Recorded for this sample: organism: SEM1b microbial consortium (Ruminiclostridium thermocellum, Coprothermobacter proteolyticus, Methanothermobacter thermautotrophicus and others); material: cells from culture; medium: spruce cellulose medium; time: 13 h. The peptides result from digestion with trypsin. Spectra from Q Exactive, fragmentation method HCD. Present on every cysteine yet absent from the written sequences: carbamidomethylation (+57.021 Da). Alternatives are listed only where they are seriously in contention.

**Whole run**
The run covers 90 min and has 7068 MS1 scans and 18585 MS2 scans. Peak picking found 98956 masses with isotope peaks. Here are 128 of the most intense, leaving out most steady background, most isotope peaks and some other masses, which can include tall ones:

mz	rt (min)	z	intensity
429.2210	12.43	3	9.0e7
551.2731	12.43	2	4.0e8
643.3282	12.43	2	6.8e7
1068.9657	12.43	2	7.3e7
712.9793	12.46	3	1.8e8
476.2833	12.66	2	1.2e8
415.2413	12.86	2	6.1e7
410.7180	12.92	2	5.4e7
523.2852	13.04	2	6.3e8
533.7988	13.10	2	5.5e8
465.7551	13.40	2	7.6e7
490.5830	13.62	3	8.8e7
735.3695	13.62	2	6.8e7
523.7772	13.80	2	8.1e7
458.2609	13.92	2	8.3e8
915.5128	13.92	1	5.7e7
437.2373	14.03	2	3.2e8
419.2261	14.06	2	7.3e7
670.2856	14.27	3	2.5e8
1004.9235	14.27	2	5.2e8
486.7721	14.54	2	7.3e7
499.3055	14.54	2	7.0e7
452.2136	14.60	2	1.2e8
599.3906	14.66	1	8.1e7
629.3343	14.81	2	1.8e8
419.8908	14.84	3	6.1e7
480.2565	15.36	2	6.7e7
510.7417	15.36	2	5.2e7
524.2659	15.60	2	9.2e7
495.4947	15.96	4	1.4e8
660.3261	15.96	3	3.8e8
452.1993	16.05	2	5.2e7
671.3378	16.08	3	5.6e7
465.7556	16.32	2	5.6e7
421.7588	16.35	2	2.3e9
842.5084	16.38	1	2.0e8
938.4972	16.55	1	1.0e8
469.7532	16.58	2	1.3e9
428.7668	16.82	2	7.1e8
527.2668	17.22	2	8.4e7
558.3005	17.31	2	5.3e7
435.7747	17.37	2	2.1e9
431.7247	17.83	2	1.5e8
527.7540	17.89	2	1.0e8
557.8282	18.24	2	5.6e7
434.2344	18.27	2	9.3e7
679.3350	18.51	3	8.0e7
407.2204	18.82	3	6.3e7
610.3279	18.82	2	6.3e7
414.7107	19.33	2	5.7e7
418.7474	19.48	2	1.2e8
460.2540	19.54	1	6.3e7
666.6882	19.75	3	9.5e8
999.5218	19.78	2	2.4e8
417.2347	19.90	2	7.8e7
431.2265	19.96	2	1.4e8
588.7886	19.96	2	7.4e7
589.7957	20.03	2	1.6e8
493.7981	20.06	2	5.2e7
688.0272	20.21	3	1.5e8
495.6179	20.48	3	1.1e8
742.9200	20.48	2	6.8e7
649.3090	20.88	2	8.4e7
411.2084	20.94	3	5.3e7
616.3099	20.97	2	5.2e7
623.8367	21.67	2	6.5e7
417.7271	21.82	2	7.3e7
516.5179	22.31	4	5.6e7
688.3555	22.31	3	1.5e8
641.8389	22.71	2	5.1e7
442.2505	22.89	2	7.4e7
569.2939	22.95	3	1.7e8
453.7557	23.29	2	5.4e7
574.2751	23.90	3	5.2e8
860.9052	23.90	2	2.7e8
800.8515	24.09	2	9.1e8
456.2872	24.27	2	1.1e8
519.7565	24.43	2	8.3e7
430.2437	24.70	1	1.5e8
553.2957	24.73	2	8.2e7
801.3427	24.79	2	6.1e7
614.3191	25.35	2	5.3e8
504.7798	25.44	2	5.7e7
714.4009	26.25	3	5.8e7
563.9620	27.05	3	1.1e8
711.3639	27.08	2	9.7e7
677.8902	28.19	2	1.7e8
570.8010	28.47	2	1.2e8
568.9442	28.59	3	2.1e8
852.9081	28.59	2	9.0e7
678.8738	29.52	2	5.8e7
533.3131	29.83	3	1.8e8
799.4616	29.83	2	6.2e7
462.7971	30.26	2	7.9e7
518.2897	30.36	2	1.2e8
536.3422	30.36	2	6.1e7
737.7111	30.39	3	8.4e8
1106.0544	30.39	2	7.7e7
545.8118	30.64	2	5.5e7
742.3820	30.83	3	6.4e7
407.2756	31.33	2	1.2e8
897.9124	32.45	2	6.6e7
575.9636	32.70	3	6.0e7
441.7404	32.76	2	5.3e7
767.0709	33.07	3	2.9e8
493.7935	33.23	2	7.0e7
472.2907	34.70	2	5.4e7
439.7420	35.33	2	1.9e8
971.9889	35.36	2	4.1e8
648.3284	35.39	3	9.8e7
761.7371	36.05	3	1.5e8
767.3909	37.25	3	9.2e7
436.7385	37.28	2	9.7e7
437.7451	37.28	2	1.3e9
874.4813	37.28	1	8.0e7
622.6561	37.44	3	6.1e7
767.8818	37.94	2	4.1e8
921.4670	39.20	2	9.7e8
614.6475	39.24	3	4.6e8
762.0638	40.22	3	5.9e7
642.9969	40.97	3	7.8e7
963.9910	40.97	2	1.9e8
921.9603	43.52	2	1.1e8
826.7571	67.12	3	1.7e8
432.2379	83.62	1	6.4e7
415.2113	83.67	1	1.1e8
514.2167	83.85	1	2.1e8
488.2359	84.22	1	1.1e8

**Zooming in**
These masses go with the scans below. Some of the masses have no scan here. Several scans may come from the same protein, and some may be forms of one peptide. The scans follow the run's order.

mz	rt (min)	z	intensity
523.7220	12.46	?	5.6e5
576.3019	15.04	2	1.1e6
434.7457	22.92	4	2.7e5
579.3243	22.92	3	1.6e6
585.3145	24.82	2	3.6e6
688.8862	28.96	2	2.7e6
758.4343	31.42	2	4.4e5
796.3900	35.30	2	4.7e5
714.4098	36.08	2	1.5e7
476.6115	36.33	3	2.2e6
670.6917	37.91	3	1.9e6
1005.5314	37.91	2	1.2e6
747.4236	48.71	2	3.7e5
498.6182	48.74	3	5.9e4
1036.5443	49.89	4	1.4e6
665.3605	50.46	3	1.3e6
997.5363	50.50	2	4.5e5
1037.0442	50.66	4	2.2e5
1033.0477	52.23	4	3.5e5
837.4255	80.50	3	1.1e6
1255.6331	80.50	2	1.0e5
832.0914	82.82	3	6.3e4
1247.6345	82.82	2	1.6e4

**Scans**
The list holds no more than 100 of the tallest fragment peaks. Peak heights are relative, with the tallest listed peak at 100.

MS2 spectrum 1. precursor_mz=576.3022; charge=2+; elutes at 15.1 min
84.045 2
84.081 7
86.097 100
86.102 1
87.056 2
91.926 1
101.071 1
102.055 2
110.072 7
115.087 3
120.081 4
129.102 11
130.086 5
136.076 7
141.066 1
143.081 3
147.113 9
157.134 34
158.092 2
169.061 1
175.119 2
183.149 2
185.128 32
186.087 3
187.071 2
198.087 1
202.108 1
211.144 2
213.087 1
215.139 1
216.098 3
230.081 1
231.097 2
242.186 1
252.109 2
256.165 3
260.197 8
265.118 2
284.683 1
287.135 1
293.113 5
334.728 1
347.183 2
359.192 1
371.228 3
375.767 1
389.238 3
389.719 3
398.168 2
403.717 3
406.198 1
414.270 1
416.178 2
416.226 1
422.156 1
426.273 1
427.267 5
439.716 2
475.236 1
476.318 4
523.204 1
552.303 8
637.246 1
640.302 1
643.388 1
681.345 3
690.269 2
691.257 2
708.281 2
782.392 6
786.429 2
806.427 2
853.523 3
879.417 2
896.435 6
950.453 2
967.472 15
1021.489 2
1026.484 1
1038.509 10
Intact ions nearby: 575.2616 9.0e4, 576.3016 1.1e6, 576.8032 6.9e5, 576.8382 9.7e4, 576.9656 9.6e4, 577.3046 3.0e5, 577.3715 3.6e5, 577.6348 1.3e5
Matches:
#1 IAANTEYEIK, probability 0.99
From: Forkhead-associated protein (Cthe_1334, A3DF37, Acetivibrio thermocellus)
Annotated peaks: 84.045 [Imm-E-18], 84.081 [Imm-K-17], 86.097 [Imm-L/I], 87.056 [Imm-N], 102.055 [Imm-E], 115.087 [int(AA-28)], 129.102 [y1-18], 130.086 [y1-17], 136.076 [Imm-Y], 143.081 [int(AA)], 147.113 [y1], 157.134 [a2], 158.092 [int(AN-28)], 185.128 [b2], 186.087 [int(AN)], 198.087 [int(NT-18)], 213.087 [int(TE-18)], 216.098 [int(NT)], 231.097 [int(TE)], 242.186 [y2-18], 256.165 [b3], 260.197 [y2], 265.118 [int(EY-28)], 287.135 [int(ANT)], 293.113 [int(EY)], 371.228 [y3-18], 389.238 [y3], 406.198 [int(YEI)], 416.178 [int(ANTE)], 422.156 [int(EYE)], 439.716 [y7-18^2+], 475.236 [y8-18^2+], 523.204 [int(TEYE)], 552.303 [y4], 681.345 [y5], 782.392 [y6], 879.417 [y7-17], 896.435 [y7], 950.453 [y8-17], 967.472 [y8], 1021.489 [y9-17], 1038.509 [y9]

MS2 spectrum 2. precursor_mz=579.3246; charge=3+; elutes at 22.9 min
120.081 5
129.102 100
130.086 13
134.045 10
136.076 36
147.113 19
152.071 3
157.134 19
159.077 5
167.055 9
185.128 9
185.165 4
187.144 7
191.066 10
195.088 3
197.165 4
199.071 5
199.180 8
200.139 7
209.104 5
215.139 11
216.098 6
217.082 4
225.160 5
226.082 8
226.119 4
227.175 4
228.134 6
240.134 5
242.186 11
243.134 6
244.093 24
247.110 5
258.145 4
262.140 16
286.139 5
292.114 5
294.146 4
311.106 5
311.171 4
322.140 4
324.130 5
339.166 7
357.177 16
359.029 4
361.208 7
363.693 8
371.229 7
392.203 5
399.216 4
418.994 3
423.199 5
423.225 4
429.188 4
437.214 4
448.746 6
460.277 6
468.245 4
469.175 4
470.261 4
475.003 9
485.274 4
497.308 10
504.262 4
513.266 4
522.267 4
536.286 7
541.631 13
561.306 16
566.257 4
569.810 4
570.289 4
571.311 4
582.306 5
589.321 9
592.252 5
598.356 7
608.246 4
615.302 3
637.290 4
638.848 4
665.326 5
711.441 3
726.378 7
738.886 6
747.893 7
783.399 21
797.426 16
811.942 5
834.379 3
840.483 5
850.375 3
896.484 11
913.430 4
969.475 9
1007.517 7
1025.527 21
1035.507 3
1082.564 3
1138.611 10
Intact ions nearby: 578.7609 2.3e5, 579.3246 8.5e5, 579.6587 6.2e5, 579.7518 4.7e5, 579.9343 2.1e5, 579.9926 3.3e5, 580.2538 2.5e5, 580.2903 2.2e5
Matches:
#1 LKENLIELGHEVVDK, probability 0.99
From: Ribose 5-phosphate isomerase B (rpiB, B5Y8G5, Coprothermobacter proteolyticus)
Annotated peaks: 129.102 [y1-18], 130.086 [y1-17], 147.113 [y1], 225.160 [b2-17], 242.186 [b2], 262.140 [y2], 324.130 [int(GHE)], 339.166 [int(ENL-18)], 357.177 [int(ENL)], 361.208 [y3], 363.693 [y6^2+], 371.229 [b3], 392.203 [y7^2+], 423.199 [int(GHEV)], 437.214 [int(ELGH)], 448.746 [y8^2+], 460.277 [y4], 468.245 [b4-17], 470.261 [int(ENLI)], 485.274 [b4], 504.262 [y9-18^2+], 513.266 [y9^2+], 541.631 [y14^3+], 569.810 [y10^2+], 571.311 [y5-18], 589.321 [y5], 598.356 [b5], 638.848 [b11^2+], 711.441 [b6], 726.378 [y6], 738.886 [y13-18^2+], 747.893 [y13^2+], 783.399 [y7], 811.942 [y14^2+], 840.483 [b7], 896.484 [y8], 1007.517 [y9-18], 1025.527 [y9], 1138.611 [y10]

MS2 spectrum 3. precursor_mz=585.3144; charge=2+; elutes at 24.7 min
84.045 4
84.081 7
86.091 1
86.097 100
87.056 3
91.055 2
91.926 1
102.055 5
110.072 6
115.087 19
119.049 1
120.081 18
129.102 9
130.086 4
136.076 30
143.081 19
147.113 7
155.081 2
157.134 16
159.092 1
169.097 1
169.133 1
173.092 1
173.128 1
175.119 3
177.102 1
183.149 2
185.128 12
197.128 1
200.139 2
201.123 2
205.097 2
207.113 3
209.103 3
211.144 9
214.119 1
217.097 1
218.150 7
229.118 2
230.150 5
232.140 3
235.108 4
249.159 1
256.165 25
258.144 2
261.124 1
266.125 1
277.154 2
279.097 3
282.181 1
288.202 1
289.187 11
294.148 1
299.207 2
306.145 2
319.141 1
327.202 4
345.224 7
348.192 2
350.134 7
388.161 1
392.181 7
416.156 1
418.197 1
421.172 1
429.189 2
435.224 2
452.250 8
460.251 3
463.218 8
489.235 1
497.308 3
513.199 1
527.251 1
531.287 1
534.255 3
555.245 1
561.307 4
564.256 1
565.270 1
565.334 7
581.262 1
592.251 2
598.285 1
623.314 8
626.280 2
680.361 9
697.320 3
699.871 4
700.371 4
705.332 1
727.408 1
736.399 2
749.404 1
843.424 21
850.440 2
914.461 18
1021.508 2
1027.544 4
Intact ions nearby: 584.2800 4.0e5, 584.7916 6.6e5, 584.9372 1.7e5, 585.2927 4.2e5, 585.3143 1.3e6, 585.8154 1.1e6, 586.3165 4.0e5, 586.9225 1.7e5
Matches:
#1 AALAYDLYAAK, probability 0.99
From: Ribose 5-phosphate isomerase B (rpiB, B5Y8G5, Coprothermobacter proteolyticus)
Annotated peaks: 84.081 [Imm-K-17], 86.097 [Imm-L/I], 115.087 [a2], 129.102 [y1-18], 130.086 [y1-17], 136.076 [Imm-Y], 143.081 [b2], 147.113 [y1], 157.134 [int(AL-28)], 185.128 [int(AL)], 200.139 [y2-18], 201.123 [y2-17], 207.113 [int(AY-28)], 218.150 [y2], 229.118 [int(DL)], 235.108 [int(AY)], 249.159 [int(LY-28)], 256.165 [b3], 277.154 [int(LY)], 279.097 [int(YD)], 289.187 [y3], 299.207 [a4], 306.145 [int(YAA)], 327.202 [b4], 348.192 [int(LAY)], 350.134 [int(AYD)], 392.181 [int(YDL)], 435.224 [y4-17], 452.250 [y4], 463.218 [int(LAYD)], 555.245 [int(YDLY)], 565.334 [y5], 680.361 [y6], 700.371 [b7-18], 843.424 [y7], 914.461 [y8], 1027.544 [y9]

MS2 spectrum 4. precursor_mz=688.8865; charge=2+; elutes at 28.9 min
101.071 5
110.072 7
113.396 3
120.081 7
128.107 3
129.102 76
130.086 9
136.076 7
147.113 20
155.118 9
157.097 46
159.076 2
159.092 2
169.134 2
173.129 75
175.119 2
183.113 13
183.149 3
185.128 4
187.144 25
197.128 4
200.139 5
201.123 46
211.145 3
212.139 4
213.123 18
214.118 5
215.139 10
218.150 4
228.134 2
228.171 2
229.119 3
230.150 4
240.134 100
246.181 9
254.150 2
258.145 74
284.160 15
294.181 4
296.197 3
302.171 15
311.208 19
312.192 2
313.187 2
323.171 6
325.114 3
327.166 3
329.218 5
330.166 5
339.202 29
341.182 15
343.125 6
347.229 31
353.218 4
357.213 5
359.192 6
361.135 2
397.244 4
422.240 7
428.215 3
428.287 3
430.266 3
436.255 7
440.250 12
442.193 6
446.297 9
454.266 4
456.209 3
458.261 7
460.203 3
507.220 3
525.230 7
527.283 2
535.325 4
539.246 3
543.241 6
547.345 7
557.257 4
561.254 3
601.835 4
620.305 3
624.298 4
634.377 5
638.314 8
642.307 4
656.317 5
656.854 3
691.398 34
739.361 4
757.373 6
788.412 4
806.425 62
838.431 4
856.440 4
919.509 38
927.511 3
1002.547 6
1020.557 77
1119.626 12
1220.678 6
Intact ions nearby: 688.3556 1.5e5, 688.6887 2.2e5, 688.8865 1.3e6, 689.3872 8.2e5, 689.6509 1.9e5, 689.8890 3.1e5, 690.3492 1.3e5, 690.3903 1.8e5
Matches:
#1 GVTVTIDGSTVTVK, probability 0.99
From: Large ribosomal subunit protein uL6 (rplF, B5Y973, Coprothermobacter proteolyticus)
Annotated peaks: 129.102 [a2], 130.086 [y1-17], 147.113 [y1], 157.097 [b2], 173.129 [int(VT-28)], 183.113 [int(VT-18)], 187.144 [int(TI-28)], 197.128 [int(TI-18)], 201.123 [int(VT)], 215.139 [int(TI)], 228.171 [y2-18], 229.119 [int(ID)], 230.150 [a3], 240.134 [b3-18], 246.181 [y2], 258.145 [b3], 284.160 [int(TVT-18)], 302.171 [int(TVT)], 329.218 [y3-18], 330.166 [int(TID)], 339.202 [b4-18], 347.229 [y3], 357.213 [b4], 361.135 [int(DGST)], 428.287 [y4-18], 430.266 [a5], 440.250 [b5-18], 446.297 [y4], 458.261 [b5], 547.345 [y5], 601.835 [y12-18^2+], 634.377 [y6], 691.398 [y7], 788.412 [y8-18], 806.425 [y8], 919.509 [y9], 1002.547 [y10-18], 1020.557 [y10], 1119.626 [y11], 1220.678 [y12]

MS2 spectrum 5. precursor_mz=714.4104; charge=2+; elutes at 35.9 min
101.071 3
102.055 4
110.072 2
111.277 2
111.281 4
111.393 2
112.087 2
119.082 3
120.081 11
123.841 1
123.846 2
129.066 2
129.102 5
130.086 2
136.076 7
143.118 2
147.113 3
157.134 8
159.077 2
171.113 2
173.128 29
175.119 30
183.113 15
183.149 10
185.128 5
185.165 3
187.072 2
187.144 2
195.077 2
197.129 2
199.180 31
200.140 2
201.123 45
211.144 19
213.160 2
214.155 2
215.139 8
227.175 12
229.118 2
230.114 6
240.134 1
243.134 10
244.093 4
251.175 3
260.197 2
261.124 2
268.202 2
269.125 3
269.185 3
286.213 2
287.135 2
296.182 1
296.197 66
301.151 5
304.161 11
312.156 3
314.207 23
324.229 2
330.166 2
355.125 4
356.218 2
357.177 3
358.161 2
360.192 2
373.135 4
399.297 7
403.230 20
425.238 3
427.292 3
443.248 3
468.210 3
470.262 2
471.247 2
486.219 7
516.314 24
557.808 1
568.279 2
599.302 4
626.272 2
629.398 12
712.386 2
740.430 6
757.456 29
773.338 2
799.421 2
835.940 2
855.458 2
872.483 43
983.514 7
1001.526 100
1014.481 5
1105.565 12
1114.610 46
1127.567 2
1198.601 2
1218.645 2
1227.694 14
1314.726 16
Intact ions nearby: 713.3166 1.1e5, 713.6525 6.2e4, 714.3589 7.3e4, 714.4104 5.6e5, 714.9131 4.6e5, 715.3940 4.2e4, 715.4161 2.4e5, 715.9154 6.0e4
Matches:
#1 ISLIEDQIIVER, probability 0.99
From: Large ribosomal subunit protein uL6 (rplF, B5Y973, Coprothermobacter proteolyticus)
Annotated peaks: 101.071 [Imm-Q], 102.055 [Imm-E], 112.087 [Imm-R-17], 173.128 [a2], 175.119 [y1], 183.113 [b2-18], 185.165 [int(IV-28)], 199.180 [int(LI-28)], 201.123 [b2], 213.160 [int(IV)], 215.139 [int(IE-28)], 227.175 [int(LI)], 229.118 [int(VE)], 243.134 [int(IE)], 244.093 [int(DQ)], 286.213 [a3], 287.135 [y2-17], 296.197 [b3-18], 304.161 [y2], 314.207 [b3], 355.125 [int(EDQ-18)], 356.218 [int(LIE)], 357.177 [int(DQI)], 358.161 [int(IED)], 373.135 [int(EDQ)], 399.297 [a4], 403.230 [y3], 427.292 [b4], 443.248 [int(SLIE)], 470.262 [int(DQII)], 471.247 [int(LIED)], 486.219 [int(IEDQ)], 516.314 [y4], 557.808 [y9^2+], 629.398 [y5], 740.430 [y6-17], 757.456 [y6], 799.421 [b7], 855.458 [y7-17], 872.483 [y7], 983.514 [y8-18], 1001.526 [y8], 1114.610 [y9], 1227.694 [y10], 1314.726 [y11]

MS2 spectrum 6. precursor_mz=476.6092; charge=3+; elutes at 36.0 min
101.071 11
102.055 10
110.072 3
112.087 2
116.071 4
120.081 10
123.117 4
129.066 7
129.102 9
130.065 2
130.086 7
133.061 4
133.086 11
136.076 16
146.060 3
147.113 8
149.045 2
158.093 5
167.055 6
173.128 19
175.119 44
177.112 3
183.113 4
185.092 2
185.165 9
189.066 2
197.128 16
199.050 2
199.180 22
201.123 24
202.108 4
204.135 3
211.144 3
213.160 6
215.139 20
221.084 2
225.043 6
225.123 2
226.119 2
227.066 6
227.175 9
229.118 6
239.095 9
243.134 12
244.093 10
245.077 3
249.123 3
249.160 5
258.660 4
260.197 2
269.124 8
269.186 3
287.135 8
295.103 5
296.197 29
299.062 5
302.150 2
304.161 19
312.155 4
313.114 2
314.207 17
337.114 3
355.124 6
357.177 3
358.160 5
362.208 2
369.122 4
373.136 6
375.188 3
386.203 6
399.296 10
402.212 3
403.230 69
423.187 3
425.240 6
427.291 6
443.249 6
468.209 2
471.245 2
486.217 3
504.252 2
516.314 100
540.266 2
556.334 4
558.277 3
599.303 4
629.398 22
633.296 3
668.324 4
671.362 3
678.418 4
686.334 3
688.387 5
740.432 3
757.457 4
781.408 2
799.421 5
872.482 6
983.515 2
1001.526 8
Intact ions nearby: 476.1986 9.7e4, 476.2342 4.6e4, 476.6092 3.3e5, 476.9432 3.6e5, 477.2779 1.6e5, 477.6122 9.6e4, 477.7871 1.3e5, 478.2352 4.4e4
The same neutral mass as scan 5, at another charge and at about the same time. The peaks in common include that scan's y1, y2, y3, y4, y5, y6, y7 and y8.
Matches:
#1 ISLIEDQIIVER, probability 0.99
From: Large ribosomal subunit protein uL6 (rplF, B5Y973, Coprothermobacter proteolyticus)
Annotated peaks: 101.071 [Imm-Q], 102.055 [Imm-E], 112.087 [Imm-R-17], 158.093 [y1-17], 173.128 [a2], 175.119 [y1], 183.113 [b2-18], 185.165 [int(IV-28)], 199.180 [int(LI-28)], 201.123 [b2], 213.160 [int(IV)], 215.139 [int(IE-28)], 225.123 [int(IE-18)], 227.066 [int(ED-18)], 227.175 [int(LI)], 229.118 [int(VE)], 243.134 [int(IE)], 244.093 [int(DQ)], 245.077 [int(ED)], 258.660 [y4^2+], 287.135 [y2-17], 296.197 [b3-18], 304.161 [y2], 314.207 [b3], 355.124 [int(EDQ-18)], 357.177 [int(DQI)], 358.160 [int(IED)], 373.136 [int(EDQ)], 386.203 [y3-17], 399.296 [a4], 403.230 [y3], 427.291 [b4], 443.249 [int(SLIE)], 471.245 [int(LIED)], 486.217 [int(IEDQ)], 516.314 [y4], 556.334 [b5], 629.398 [y5], 671.362 [b6], 740.432 [y6-17], 757.457 [y6], 781.408 [b7-18], 799.421 [b7], 872.482 [y7], 983.515 [y8-18], 1001.526 [y8]

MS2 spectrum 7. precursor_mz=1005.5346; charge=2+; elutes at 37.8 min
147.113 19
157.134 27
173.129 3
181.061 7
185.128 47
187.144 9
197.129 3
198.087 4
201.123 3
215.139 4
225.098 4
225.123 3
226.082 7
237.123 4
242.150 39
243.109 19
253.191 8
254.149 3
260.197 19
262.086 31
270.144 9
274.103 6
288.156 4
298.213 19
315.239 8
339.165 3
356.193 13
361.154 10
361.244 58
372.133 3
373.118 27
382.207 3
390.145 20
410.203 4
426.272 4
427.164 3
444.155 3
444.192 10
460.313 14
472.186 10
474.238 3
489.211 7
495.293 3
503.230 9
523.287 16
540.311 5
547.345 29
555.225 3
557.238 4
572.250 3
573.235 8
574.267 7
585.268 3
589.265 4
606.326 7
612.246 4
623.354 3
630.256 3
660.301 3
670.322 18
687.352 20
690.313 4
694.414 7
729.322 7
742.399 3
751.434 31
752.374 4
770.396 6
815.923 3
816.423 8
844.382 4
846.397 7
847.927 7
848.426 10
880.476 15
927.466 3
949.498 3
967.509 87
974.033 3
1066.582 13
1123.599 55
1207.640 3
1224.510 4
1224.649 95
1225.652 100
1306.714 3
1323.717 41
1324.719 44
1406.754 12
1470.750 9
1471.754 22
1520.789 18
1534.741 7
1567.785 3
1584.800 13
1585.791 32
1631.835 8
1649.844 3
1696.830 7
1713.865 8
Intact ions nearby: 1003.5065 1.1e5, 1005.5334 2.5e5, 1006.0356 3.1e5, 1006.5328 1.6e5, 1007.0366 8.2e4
Matches:
#1 ALIQNM(ox)VTGVSEGFSVTLK, probability 0.99
From: Large ribosomal subunit protein uL6 (rplF, B5Y973, Coprothermobacter proteolyticus)
Annotated peaks: 147.113 [y1], 157.134 [a2], 173.129 [int(VT-28)], 185.128 [b2], 187.144 [int(TL-28)], 197.129 [int(TL-18)], 201.123 [int(VT)], 215.139 [int(TL)], 242.150 [int(IQ)], 243.109 [int(QN)], 260.197 [y2], 262.086 [int(NM(ox))], 270.144 [int(SVT-18)], 274.103 [int(SEG)], 288.156 [int(SVT)], 298.213 [b3], 356.193 [int(IQN)], 361.154 [int(NM(ox)V)], 361.244 [y3], 390.145 [int(QNM(ox))], 426.272 [b4], 460.313 [y4], 489.211 [int(QNM(ox)V)], 503.230 [int(IQNM(ox))], 523.287 [b5-17], 540.311 [b5], 547.345 [y5], 623.354 [b6-64], 670.322 [b6-17], 687.352 [b6], 694.414 [y6], 751.434 [y7], 847.927 [y16-18^2+], 848.426 [y16-18^2+ 13C], 880.476 [y8], 927.466 [b9-17], 949.498 [y9-18], 967.509 [y9], 1066.582 [y10], 1123.599 [y11], 1224.649 [y12], 1225.652 [y12 13C], 1323.717 [y13], 1324.719 [y13 13C], 1406.754 [y14-64], 1470.750 [y14], 1520.789 [y15-64], 1584.800 [y15]

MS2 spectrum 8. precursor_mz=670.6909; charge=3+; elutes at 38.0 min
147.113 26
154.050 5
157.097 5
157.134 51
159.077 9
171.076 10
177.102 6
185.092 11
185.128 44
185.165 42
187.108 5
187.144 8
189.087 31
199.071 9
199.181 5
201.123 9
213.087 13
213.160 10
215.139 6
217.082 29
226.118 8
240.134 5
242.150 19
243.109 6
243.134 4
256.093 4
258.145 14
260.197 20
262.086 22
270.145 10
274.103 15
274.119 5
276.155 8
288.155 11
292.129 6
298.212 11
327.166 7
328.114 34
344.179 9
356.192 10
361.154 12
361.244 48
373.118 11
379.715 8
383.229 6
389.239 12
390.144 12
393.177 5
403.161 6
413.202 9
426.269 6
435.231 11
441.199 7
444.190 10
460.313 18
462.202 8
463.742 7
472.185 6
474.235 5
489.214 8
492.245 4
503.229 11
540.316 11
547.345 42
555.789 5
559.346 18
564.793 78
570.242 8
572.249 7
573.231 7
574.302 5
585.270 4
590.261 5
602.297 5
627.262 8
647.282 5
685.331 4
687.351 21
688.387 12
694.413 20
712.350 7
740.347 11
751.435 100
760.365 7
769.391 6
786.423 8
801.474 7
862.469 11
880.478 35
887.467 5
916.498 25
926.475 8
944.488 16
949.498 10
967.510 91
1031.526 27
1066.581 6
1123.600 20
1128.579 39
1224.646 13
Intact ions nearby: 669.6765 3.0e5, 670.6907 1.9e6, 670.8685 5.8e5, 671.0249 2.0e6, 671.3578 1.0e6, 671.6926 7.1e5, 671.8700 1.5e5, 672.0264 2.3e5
Same neutral mass as scan 7, at another charge and at about the same time. Recurring here: scan 7's y5, y6, y7, y8, y9, y10, y11 and y12.
Matches:
#1 ALIQNM(ox)VTGVSEGFSVTLK, probability 0.99
From: Large ribosomal subunit protein uL6 (rplF, B5Y973, Coprothermobacter proteolyticus)
Annotated peaks: 147.113 [y1], 157.097 [int(GV)], 157.134 [a2], 159.077 [int(TG)], 185.128 [b2], 187.108 [int(VS)], 187.144 [int(TL-28)], 189.087 [int(SE-28)], 199.071 [int(SE-18)], 201.123 [int(VT)], 215.139 [int(TL)], 217.082 [int(SE)], 240.134 [int(VTG-18)], 242.150 [int(IQ)], 243.109 [int(QN)], 256.093 [int(SEG-18)], 258.145 [int(VTG)], 260.197 [y2], 262.086 [int(NM(ox))], 270.145 [int(SVT-18)], 274.103 [int(SEG)], 274.119 [int(GFS-18)], 288.155 [int(SVT)], 292.129 [int(GFS)], 298.212 [b3], 356.192 [int(IQN)], 361.154 [int(NM(ox)V)], 361.244 [y3], 390.144 [int(QNM(ox))], 426.269 [b4], 460.313 [y4], 462.202 [int(NM(ox)VT)], 489.214 [int(QNM(ox)V)], 503.229 [int(IQNM(ox))], 540.316 [b5], 547.345 [y5], 687.351 [b6], 694.413 [y6], 751.435 [y7], 769.391 [b7-17], 786.423 [b7], 862.469 [y8-18], 880.478 [y8], 887.467 [b8], 916.498 [a9], 926.475 [b9-18], 944.488 [b9], 949.498 [y9-18], 967.510 [y9], 1066.581 [y10], 1123.600 [y11], 1224.646 [y12]

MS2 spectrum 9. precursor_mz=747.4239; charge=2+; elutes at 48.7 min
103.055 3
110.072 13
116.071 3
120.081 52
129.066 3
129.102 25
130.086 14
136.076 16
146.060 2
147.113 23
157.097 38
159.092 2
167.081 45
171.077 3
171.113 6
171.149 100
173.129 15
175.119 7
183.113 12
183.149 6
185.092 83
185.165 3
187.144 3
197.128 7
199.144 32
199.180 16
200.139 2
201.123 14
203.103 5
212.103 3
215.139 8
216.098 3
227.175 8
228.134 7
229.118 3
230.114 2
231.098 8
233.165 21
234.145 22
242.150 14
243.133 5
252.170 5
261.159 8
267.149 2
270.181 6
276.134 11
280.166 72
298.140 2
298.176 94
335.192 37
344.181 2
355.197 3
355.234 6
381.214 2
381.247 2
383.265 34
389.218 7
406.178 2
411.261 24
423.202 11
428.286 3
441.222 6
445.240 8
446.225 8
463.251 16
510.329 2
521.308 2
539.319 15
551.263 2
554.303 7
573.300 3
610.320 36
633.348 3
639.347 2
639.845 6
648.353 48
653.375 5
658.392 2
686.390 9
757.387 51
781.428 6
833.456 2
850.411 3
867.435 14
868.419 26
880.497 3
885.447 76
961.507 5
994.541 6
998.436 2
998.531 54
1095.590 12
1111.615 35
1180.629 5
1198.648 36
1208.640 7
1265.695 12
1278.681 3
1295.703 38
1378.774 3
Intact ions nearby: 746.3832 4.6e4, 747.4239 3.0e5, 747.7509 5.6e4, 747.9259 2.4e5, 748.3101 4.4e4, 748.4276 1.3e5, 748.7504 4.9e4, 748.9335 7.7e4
Matches:
#1 VVPSLIQFFQTSK, probability 0.99
From: Protein translocase subunit SecY (secY, B5Y968, Coprothermobacter proteolyticus)
Annotated peaks: 120.081 [Imm-F], 129.102 [y1-18], 130.086 [y1-17], 147.113 [y1], 157.097 [int(PS-28)], 167.081 [int(PS-18)], 171.149 [a2], 173.129 [int(SL-28)], 183.113 [int(SL-18)], 185.092 [int(PS)], 197.128 [int(VP)], 199.144 [b2], 199.180 [int(LI-28)], 201.123 [int(SL)], 212.103 [int(QT-18)], 227.175 [int(LI)], 230.114 [int(QT)], 234.145 [y2], 242.150 [int(IQ)], 276.134 [int(QF)], 280.166 [int(PSL-18)], 298.176 [int(PSL)], 335.192 [y3], 355.234 [int(LIQ)], 389.218 [int(IQF)], 411.261 [int(PSLI)], 423.202 [int(QFF)], 445.240 [y4-18], 446.225 [y4-17], 463.251 [y4], 539.319 [int(PSLIQ)], 551.263 [int(QFFQ)], 610.320 [y5], 639.347 [y11-18^2+], 639.845 [y11-17^2+], 648.353 [y11^2+], 686.390 [int(PSLIQF)], 757.387 [y6], 867.435 [y7-18], 868.419 [y7-17], 885.447 [y7], 998.531 [y8], 1111.615 [y9], 1180.629 [y10-18], 1198.648 [y10], 1278.681 [y11-17], 1295.703 [y11]
Probably co-isolated: FLTEITSALGLTNVQVLHER (3+), giving 175.119 [y1], 261.159 [b2], 441.222 [y3], 554.303 [y4], 653.375 [y5], 781.428 [y6], 880.497 [y7], 994.541 [y8], 1095.590 [y9], 1265.695 [y11], 1378.774 [y12]

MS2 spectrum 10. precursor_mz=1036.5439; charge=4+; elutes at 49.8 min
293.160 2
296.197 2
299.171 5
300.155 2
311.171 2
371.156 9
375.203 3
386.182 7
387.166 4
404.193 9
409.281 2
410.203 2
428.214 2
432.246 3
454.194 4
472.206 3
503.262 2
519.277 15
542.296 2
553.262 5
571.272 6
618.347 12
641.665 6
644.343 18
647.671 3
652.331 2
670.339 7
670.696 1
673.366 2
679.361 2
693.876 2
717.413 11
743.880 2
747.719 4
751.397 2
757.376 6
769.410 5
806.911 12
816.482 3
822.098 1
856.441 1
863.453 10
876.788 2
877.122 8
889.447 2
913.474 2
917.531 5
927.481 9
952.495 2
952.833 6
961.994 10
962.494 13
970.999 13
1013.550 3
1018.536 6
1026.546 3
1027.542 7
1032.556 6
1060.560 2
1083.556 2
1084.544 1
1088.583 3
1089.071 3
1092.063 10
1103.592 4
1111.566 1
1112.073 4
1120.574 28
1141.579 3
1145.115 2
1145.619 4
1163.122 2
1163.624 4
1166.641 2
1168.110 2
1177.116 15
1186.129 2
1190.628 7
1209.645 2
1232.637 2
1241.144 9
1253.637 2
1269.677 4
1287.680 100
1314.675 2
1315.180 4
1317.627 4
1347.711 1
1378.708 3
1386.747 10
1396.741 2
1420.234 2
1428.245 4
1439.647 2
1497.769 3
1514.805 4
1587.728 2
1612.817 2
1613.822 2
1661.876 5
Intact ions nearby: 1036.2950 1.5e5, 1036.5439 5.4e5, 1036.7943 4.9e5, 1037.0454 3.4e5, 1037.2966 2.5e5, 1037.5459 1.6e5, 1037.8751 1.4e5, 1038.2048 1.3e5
Matches:
#1 GKDLQM(ox)SLGFSHPVVIQSIEGIQFQVPSADTVVVSGIDK with an M+1 precursor, probability 0.99
From: Large ribosomal subunit protein uL6 (rplF, B5Y973, Coprothermobacter proteolyticus)
Annotated peaks: 296.197 [int(PVV)], 299.171 [int(GIQ)], 300.155 [int(IEG)], 371.156 [int(PSAD)], 375.203 [int(FQV)], 404.193 [int(QFQ)], 409.281 [int(PVVI)], 428.214 [int(EGIQ)], 432.246 [y4], 472.206 [int(PSADT)], 503.262 [int(QFQV)], 519.277 [y5], 542.296 [b5], 571.272 [int(PSADTV)], 618.347 [y6], 644.343 [y13^2+], 647.671 [b18^3+], 693.876 [y14^2+], 717.413 [y7], 757.376 [b14^2+], 806.911 [b15^2+], 816.482 [y8], 863.453 [b16^2+], 876.788 [b24^3+], 877.122 [b24^3+ 13C], 889.447 [b8], 917.531 [y9], 927.481 [b17^2+], 952.495 [b26^3+], 952.833 [b26^3+ 13C], 961.994 [b18-18^2+], 962.494 [b18-17^2+], 970.999 [b18^2+], 1018.536 [b19-18^2+], 1027.542 [b19^2+], 1032.556 [y10], 1083.556 [b20-17^2+], 1092.063 [b20^2+], 1103.592 [y11], 1111.566 [b21-18^2+], 1112.073 [b21-18^2+ 13C], 1120.574 [b21^2+], 1168.110 [b22-18^2+], 1177.116 [b22^2+], 1190.628 [y12], 1232.637 [b23-17^2+], 1241.144 [b23^2+], 1269.677 [y13-18], 1287.680 [y13], 1314.675 [b24^2+], 1315.180 [b24^2+ 13C], 1317.627 [b12], 1378.708 [b25^2+], 1386.747 [y14], 1428.245 [b26^2+], 1497.769 [y15-17], 1514.805 [y15], 1612.817 [b15], 1613.822 [b15 13C], 1661.876 [y16]

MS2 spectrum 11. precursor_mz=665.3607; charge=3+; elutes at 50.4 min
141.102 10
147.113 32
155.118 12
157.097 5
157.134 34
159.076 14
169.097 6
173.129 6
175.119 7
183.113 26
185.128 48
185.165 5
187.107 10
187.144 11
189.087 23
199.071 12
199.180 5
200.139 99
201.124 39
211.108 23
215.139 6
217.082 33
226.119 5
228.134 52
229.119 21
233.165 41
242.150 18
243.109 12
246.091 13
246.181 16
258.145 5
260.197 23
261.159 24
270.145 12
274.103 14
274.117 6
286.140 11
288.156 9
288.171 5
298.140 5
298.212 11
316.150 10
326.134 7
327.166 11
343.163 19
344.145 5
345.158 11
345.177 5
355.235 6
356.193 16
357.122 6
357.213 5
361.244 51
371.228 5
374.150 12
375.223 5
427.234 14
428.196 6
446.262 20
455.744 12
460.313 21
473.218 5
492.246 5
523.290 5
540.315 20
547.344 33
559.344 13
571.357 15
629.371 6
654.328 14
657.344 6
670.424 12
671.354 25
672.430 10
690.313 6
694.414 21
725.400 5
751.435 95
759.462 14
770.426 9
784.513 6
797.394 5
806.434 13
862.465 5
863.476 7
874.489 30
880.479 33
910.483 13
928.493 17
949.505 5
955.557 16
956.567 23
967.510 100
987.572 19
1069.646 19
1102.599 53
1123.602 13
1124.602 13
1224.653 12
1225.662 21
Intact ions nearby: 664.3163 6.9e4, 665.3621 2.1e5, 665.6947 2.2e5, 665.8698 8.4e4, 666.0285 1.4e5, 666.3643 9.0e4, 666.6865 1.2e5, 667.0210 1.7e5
Relative to scan 8, this peptide measures about 15.99 Da lighter. The peaks in common include that scan's y4, y5, y6, y7, y8, y9, y11 and y12. Moved by the same mass: scan 8's b6 to 671.354, b7 to 770.426, b9 to 928.493.
Matches:
#1 ALIQNMVTGVSEGFSVTLK, probability 0.99
From: Large ribosomal subunit protein uL6 (rplF, B5Y973, Coprothermobacter proteolyticus)
Annotated peaks: 147.113 [y1], 157.134 [a2], 185.128 [b2], 258.145 [int(VTG)], 260.197 [y2], 270.145 [int(SVT-18)], 274.103 [int(SEG)], 288.156 [int(SVT)], 298.140 [int(VSE-18)], 298.212 [b3], 316.150 [int(VSE)], 345.158 [int(NMV)], 345.177 [int(TGVS)], 355.235 [int(LIQ)], 356.193 [int(IQN)], 357.213 [int(VTGV)], 361.244 [y3], 374.150 [int(QNM)], 460.313 [y4], 473.218 [int(QNMV)], 523.290 [b5-17], 540.315 [b5], 547.344 [y5], 654.328 [b6-17], 671.354 [b6], 694.414 [y6], 751.435 [y7], 770.426 [b7], 862.465 [y8-18], 880.479 [y8], 910.483 [b9-18], 928.493 [b9], 949.505 [y9-18], 967.510 [y9], 1123.602 [y11], 1124.602 [y11 13C], 1224.653 [y12]
Probably co-isolated: NLDLDSIIAEVK (2+), giving 228.134 [b2], 246.181 [y2], 343.163 [b3], 375.223 [y3], 446.262 [y4], 559.344 [y5], 672.430 [y6], 759.462 [y7], 874.489 [y8], 987.572 [y9], 1102.599 [y10]

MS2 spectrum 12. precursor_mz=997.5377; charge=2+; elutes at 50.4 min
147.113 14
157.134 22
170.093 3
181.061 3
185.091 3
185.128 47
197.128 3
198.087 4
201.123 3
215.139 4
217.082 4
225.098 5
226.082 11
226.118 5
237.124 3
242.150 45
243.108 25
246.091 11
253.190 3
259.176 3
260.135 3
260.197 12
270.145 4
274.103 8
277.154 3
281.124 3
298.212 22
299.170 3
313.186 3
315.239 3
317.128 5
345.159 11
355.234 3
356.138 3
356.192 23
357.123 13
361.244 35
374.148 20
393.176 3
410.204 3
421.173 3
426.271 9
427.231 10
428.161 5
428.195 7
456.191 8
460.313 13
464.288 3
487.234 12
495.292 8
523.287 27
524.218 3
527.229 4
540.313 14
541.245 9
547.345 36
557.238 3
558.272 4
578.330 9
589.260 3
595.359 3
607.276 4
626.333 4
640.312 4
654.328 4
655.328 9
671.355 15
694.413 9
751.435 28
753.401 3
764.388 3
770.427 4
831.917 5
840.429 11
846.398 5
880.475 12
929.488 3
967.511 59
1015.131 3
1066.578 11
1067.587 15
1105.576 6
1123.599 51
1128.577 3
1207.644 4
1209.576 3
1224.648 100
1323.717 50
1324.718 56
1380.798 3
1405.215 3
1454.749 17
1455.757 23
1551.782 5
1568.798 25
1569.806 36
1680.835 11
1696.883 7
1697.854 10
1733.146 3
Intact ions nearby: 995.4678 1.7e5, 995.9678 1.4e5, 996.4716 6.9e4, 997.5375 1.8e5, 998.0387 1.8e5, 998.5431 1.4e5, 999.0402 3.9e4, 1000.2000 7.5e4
The same neutral mass as scan 11, in a different charge state and at about the same time. The peaks in common include that scan's y4, y5, y6, y7, y8, y9, y11 and y12.
Matches:
#1 ALIQNMVTGVSEGFSVTLK, probability 0.99
From: Large ribosomal subunit protein uL6 (rplF, B5Y973, Coprothermobacter proteolyticus)
Annotated peaks: 147.113 [y1], 157.134 [a2], 185.128 [b2], 197.128 [int(TL-18)], 201.123 [int(VT)], 215.139 [int(TL)], 217.082 [int(SE)], 242.150 [int(IQ)], 243.108 [int(QN)], 246.091 [int(NM)], 260.197 [y2], 274.103 [int(SEG)], 298.212 [b3], 345.159 [int(NMV)], 355.234 [int(LIQ)], 356.192 [int(IQN)], 361.244 [y3], 374.148 [int(QNM)], 421.173 [int(SEGF)], 426.271 [b4], 460.313 [y4], 487.234 [int(IQNM)], 523.287 [b5-17], 540.313 [b5], 547.345 [y5], 654.328 [b6-17], 671.355 [b6], 694.413 [y6], 751.435 [y7], 753.401 [b7-17], 770.427 [b7], 880.475 [y8], 967.511 [y9], 1066.578 [y10], 1123.599 [y11], 1224.648 [y12], 1323.717 [y13], 1324.718 [y13 13C], 1454.749 [y14], 1455.757 [y14 13C], 1551.782 [y15-17], 1568.798 [y15], 1569.806 [y15 13C]

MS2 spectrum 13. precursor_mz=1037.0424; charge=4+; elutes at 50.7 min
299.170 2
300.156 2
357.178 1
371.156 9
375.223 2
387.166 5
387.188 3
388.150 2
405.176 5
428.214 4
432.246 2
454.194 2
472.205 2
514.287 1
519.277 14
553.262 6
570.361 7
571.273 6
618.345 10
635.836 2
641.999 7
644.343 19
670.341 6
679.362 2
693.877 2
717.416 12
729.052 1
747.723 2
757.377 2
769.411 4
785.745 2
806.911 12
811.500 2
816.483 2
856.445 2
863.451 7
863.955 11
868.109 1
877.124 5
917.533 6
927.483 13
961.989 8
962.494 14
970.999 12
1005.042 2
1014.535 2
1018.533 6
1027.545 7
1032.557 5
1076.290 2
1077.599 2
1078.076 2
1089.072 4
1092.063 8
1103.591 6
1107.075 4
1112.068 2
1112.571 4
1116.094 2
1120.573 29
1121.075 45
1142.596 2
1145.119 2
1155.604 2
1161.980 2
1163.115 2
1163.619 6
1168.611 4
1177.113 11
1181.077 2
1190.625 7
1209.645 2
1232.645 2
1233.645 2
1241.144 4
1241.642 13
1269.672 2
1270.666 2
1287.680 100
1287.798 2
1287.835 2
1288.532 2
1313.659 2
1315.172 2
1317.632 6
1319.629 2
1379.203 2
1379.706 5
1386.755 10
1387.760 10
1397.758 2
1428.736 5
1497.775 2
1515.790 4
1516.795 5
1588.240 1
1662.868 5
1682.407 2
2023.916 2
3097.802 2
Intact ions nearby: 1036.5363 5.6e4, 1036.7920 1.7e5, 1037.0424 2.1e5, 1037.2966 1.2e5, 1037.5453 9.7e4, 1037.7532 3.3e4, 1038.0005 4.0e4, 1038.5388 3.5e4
Matches:
#1 GKDLQM(ox)SLGFSHPVVIQSIEGIQFQ(deam)VPSADTVVVSGIDK with an M+2 precursor, probability 0.75
#2 GKDLQM(ox)SLGFSHPVVIQSIEGIQ(deam)FQVPSADTVVVSGIDK with an M+2 precursor, probability 0.10
From: Large ribosomal subunit protein uL6 (rplF, B5Y973, Coprothermobacter proteolyticus)
Annotated peaks for the leading candidate: 299.170 [int(GIQ)], 300.156 [int(IEG)], 357.178 [int(DLQ)], 371.156 [int(PSAD)], 375.223 [y3], 387.188 [int(SIEG)], 405.176 [int(QFQ(deam))], 428.214 [int(EGIQ)], 432.246 [y4], 472.205 [int(PSADT)], 519.277 [y5], 571.273 [int(PSADTV)], 618.345 [y6], 635.836 [y13-17^2+], 644.343 [y13^2+], 693.877 [y14^2+], 717.416 [y7], 757.377 [b14^2+], 806.911 [b15^2+], 816.483 [y8], 863.451 [b16^2+], 863.955 [b16^2+ 13C], 917.533 [y9], 927.483 [b17^2+], 961.989 [b18-18^2+], 962.494 [b18-17^2+], 970.999 [b18^2+], 1018.533 [b19-18^2+], 1027.545 [b19^2+], 1032.557 [y10], 1092.063 [b20^2+], 1103.591 [y11], 1112.068 [b21-17^2+], 1112.571 [b21-17^2+ 13C], 1120.573 [b21^2+], 1121.075 [b21^2+ 13C], 1168.611 [b22-17^2+], 1177.113 [b22^2+], 1190.625 [y12], 1241.144 [b23^2+], 1241.642 [b23^2+ 13C], 1269.672 [y13-18], 1270.666 [y13-18 13C], 1287.680 [y13], 1317.632 [b12], 1379.203 [b25^2+], 1379.706 [b25^2+ 13C], 1386.755 [y14], 1387.760 [y14 13C], 1428.736 [b26^2+], 1497.775 [y15-18], 1515.790 [y15], 1516.795 [y29-18^2+], 1662.868 [y16]

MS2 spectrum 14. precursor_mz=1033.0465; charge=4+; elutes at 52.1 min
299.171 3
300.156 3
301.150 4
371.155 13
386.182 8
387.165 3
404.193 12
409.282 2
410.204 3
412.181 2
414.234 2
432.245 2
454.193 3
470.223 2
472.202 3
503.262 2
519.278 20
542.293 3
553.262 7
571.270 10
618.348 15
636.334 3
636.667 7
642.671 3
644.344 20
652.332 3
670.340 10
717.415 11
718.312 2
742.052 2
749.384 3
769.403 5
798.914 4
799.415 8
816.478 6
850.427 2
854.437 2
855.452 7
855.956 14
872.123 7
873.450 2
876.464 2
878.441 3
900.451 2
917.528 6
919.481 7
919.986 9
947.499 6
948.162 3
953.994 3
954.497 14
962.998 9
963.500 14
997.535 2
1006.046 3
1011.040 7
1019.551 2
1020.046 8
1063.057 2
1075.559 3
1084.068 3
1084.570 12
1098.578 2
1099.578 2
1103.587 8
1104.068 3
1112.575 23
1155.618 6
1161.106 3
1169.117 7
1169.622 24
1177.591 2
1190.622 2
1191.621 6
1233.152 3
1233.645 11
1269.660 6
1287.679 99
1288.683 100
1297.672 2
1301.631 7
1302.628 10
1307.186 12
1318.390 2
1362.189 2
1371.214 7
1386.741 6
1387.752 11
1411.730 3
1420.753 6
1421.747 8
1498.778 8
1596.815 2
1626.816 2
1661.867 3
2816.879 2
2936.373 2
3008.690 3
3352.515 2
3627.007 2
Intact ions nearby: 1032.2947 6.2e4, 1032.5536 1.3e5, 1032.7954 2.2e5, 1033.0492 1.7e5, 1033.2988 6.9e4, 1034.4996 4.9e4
Matches:
#1 GKDLQMSLGFSHPVVIQSIEGIQ(deam)FQVPSADTVVVSGIDK with an M+2 precursor, probability 0.45
#2 GKDLQMSLGFSHPVVIQSIEGIQFQVPSADTVVVSGIDK with an M+3 precursor, probability 0.40
From: Large ribosomal subunit protein uL6 (rplF, B5Y973, Coprothermobacter proteolyticus)
Annotated peaks for the leading candidate: 300.156 [int(IEG)], 301.150 [b3], 371.155 [int(PSAD)], 409.282 [int(PVVI)], 414.234 [b4], 432.245 [y4], 472.202 [int(PSADT)], 519.278 [y5], 542.293 [b5], 571.270 [int(PSADTV)], 618.348 [y6], 644.344 [y13^2+], 717.415 [y7], 742.052 [b21^3+], 749.384 [b14^2+], 798.914 [b15^2+], 799.415 [b15^2+ 13C], 816.478 [y8], 855.452 [b16^2+], 855.956 [b16^2+ 13C], 873.450 [b8], 917.528 [y9], 919.481 [b17^2+], 919.986 [b17^2+ 13C], 947.499 [b26^3+], 953.994 [b18-18^2+], 954.497 [b18-17^2+], 962.998 [b18^2+], 963.500 [b18^2+ 13C], 1011.040 [b19-17^2+], 1019.551 [b19^2+], 1020.046 [b19^2+ 13C], 1075.559 [b20-17^2+], 1084.068 [b20^2+], 1084.570 [b20^2+ 13C], 1103.587 [y11], 1104.068 [b21-17^2+], 1112.575 [b21^2+], 1169.117 [b22^2+], 1169.622 [b22^2+ 13C], 1190.622 [y12], 1191.621 [y12 13C], 1233.645 [b23^2+], 1269.660 [y13-18], 1287.679 [y13], 1288.683 [y13 13C], 1301.631 [b12], 1302.628 [b12 13C], 1307.186 [b24^2+], 1362.189 [b25-18^2+], 1371.214 [b25^2+], 1386.741 [y14], 1387.752 [y14 13C], 1411.730 [b26-18^2+], 1420.753 [b26^2+], 1596.815 [b15], 1661.867 [y16]

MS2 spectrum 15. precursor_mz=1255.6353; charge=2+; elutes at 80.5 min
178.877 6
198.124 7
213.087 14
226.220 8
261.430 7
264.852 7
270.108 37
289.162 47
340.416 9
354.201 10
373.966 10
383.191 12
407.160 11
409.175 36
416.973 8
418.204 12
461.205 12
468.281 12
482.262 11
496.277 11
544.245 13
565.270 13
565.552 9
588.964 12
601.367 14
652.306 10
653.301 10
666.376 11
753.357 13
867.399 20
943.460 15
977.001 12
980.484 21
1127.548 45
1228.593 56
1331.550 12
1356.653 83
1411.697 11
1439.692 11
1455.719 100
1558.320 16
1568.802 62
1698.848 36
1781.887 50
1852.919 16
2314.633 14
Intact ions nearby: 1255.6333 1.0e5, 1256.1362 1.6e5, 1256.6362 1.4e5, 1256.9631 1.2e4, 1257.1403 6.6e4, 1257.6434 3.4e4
Matches:
#1 VLGPDLAM(ox)EIVQTFLNTSFEGGR, probability 0.99
From: Ribose 5-phosphate isomerase B (rpiB, B5Y8G5, Coprothermobacter proteolyticus)
Annotated peaks: 213.087 [int(PD)], 270.108 [int(GPD)], 289.162 [y3], 383.191 [int(LGPD)], 418.204 [y4], 461.205 [int(LAM(ox)E)], 482.262 [b5], 544.245 [int(PDLAM(ox))], 565.270 [y5], 652.306 [y6], 666.376 [b7], 753.357 [y7], 867.399 [y8], 980.484 [y9], 1127.548 [y10], 1228.593 [y11], 1356.653 [y12], 1455.719 [y13], 1568.802 [y14]

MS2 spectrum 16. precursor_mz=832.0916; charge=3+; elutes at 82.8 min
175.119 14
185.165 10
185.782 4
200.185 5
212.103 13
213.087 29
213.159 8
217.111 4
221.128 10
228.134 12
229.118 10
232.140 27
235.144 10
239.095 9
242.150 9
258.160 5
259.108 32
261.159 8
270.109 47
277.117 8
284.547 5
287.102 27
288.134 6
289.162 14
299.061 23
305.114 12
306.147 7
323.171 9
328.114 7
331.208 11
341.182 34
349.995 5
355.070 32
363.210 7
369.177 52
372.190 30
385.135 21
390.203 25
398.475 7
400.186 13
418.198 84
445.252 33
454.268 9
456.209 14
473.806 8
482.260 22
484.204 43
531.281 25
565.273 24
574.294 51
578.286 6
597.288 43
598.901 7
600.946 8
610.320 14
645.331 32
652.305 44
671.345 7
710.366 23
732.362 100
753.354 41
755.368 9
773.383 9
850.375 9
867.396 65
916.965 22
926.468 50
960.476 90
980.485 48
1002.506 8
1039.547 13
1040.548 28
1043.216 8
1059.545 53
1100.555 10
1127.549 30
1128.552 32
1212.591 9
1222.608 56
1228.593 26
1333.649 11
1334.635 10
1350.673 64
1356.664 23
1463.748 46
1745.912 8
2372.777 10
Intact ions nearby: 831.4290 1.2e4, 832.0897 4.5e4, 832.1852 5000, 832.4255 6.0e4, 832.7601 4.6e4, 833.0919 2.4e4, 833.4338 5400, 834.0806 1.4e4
Against scan 15, the neutral mass is about 16.00 Da lighter. Recurring here: that scan's y5, y6, y7, y8, y9, y10, y11 and y12.
Matches:
#1 VLGPDLAMEIVQTFLNTSFEGGR, probability 0.99
From: Ribose 5-phosphate isomerase B (rpiB, B5Y8G5, Coprothermobacter proteolyticus)
Annotated peaks: 175.119 [y1], 185.165 [a2], 213.159 [b2], 232.140 [y2], 270.109 [int(GPD)], 289.162 [y3], 454.268 [a5], 482.260 [b5], 565.273 [y5], 652.305 [y6], 753.354 [y7], 850.375 [y8-17], 867.396 [y8], 926.468 [b9], 980.485 [y9], 1039.547 [b10], 1127.549 [y10], 1128.552 [y10 13C], 1228.593 [y11], 1356.664 [y12]

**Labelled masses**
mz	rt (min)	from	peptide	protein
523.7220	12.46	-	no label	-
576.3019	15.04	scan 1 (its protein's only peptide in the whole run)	IAANTEYEIK	Forkhead-associated protein (A3DF37) (rests on one peptide)
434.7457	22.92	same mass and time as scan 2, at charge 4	LKENLIELGHEVVDK	rpiB
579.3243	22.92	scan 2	LKENLIELGHEVVDK	rpiB
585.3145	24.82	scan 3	AALAYDLYAAK	rpiB
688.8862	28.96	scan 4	GVTVTIDGSTVTVK	rplF
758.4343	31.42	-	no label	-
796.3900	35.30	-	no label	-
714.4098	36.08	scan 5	ISLIEDQIIVER	rplF
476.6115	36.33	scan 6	ISLIEDQIIVER	rplF
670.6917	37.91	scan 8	ALIQNM(ox)VTGVSEGFSVTLK	rplF
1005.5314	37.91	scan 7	ALIQNM(ox)VTGVSEGFSVTLK	rplF
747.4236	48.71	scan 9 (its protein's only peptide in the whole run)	VVPSLIQFFQTSK	secY (rests on one peptide)
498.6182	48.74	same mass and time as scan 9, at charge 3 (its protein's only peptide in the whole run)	VVPSLIQFFQTSK	secY (rests on one peptide)
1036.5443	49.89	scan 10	GKDLQM(ox)SLGFSHPVVIQSIEGIQFQVPSADTVVVSGIDK with an M+1 precursor	rplF
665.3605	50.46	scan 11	ALIQNMVTGVSEGFSVTLK	rplF
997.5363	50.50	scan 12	ALIQNMVTGVSEGFSVTLK	rplF
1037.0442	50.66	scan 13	GKDLQM(ox)SLGFSHPVVIQSIEGIQFQ(deam)VPSADTVVVSGIDK with an M+2 precursor (uncertain)	rplF
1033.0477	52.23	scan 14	GKDLQMSLGFSHPVVIQSIEGIQ(deam)FQVPSADTVVVSGIDK with an M+2 precursor (uncertain)	rplF
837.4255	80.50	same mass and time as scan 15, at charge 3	VLGPDLAM(ox)EIVQTFLNTSFEGGR	rpiB
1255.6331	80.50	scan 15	VLGPDLAM(ox)EIVQTFLNTSFEGGR	rpiB
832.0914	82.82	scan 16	VLGPDLAMEIVQTFLNTSFEGGR	rpiB
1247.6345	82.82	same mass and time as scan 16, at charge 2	VLGPDLAMEIVQTFLNTSFEGGR	rpiB

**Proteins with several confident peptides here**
- Scans 2, 3, 15 and 16: 3 peptides of Ribose 5-phosphate isomerase B (rpiB, B5Y8G5, Coprothermobacter proteolyticus). These scans cover residues 18-32, 82-92 and 109-131 of its 153 residues.
- Scans 4, 5, 6, 7, 8, 10, 11, 12, 13 and 14: 4 peptides of Large ribosomal subunit protein uL6 (rplF, B5Y973, Coprothermobacter proteolyticus). These scans cover residues 14-27, 43-54, 70-88 and 100-138 of its 181 residues.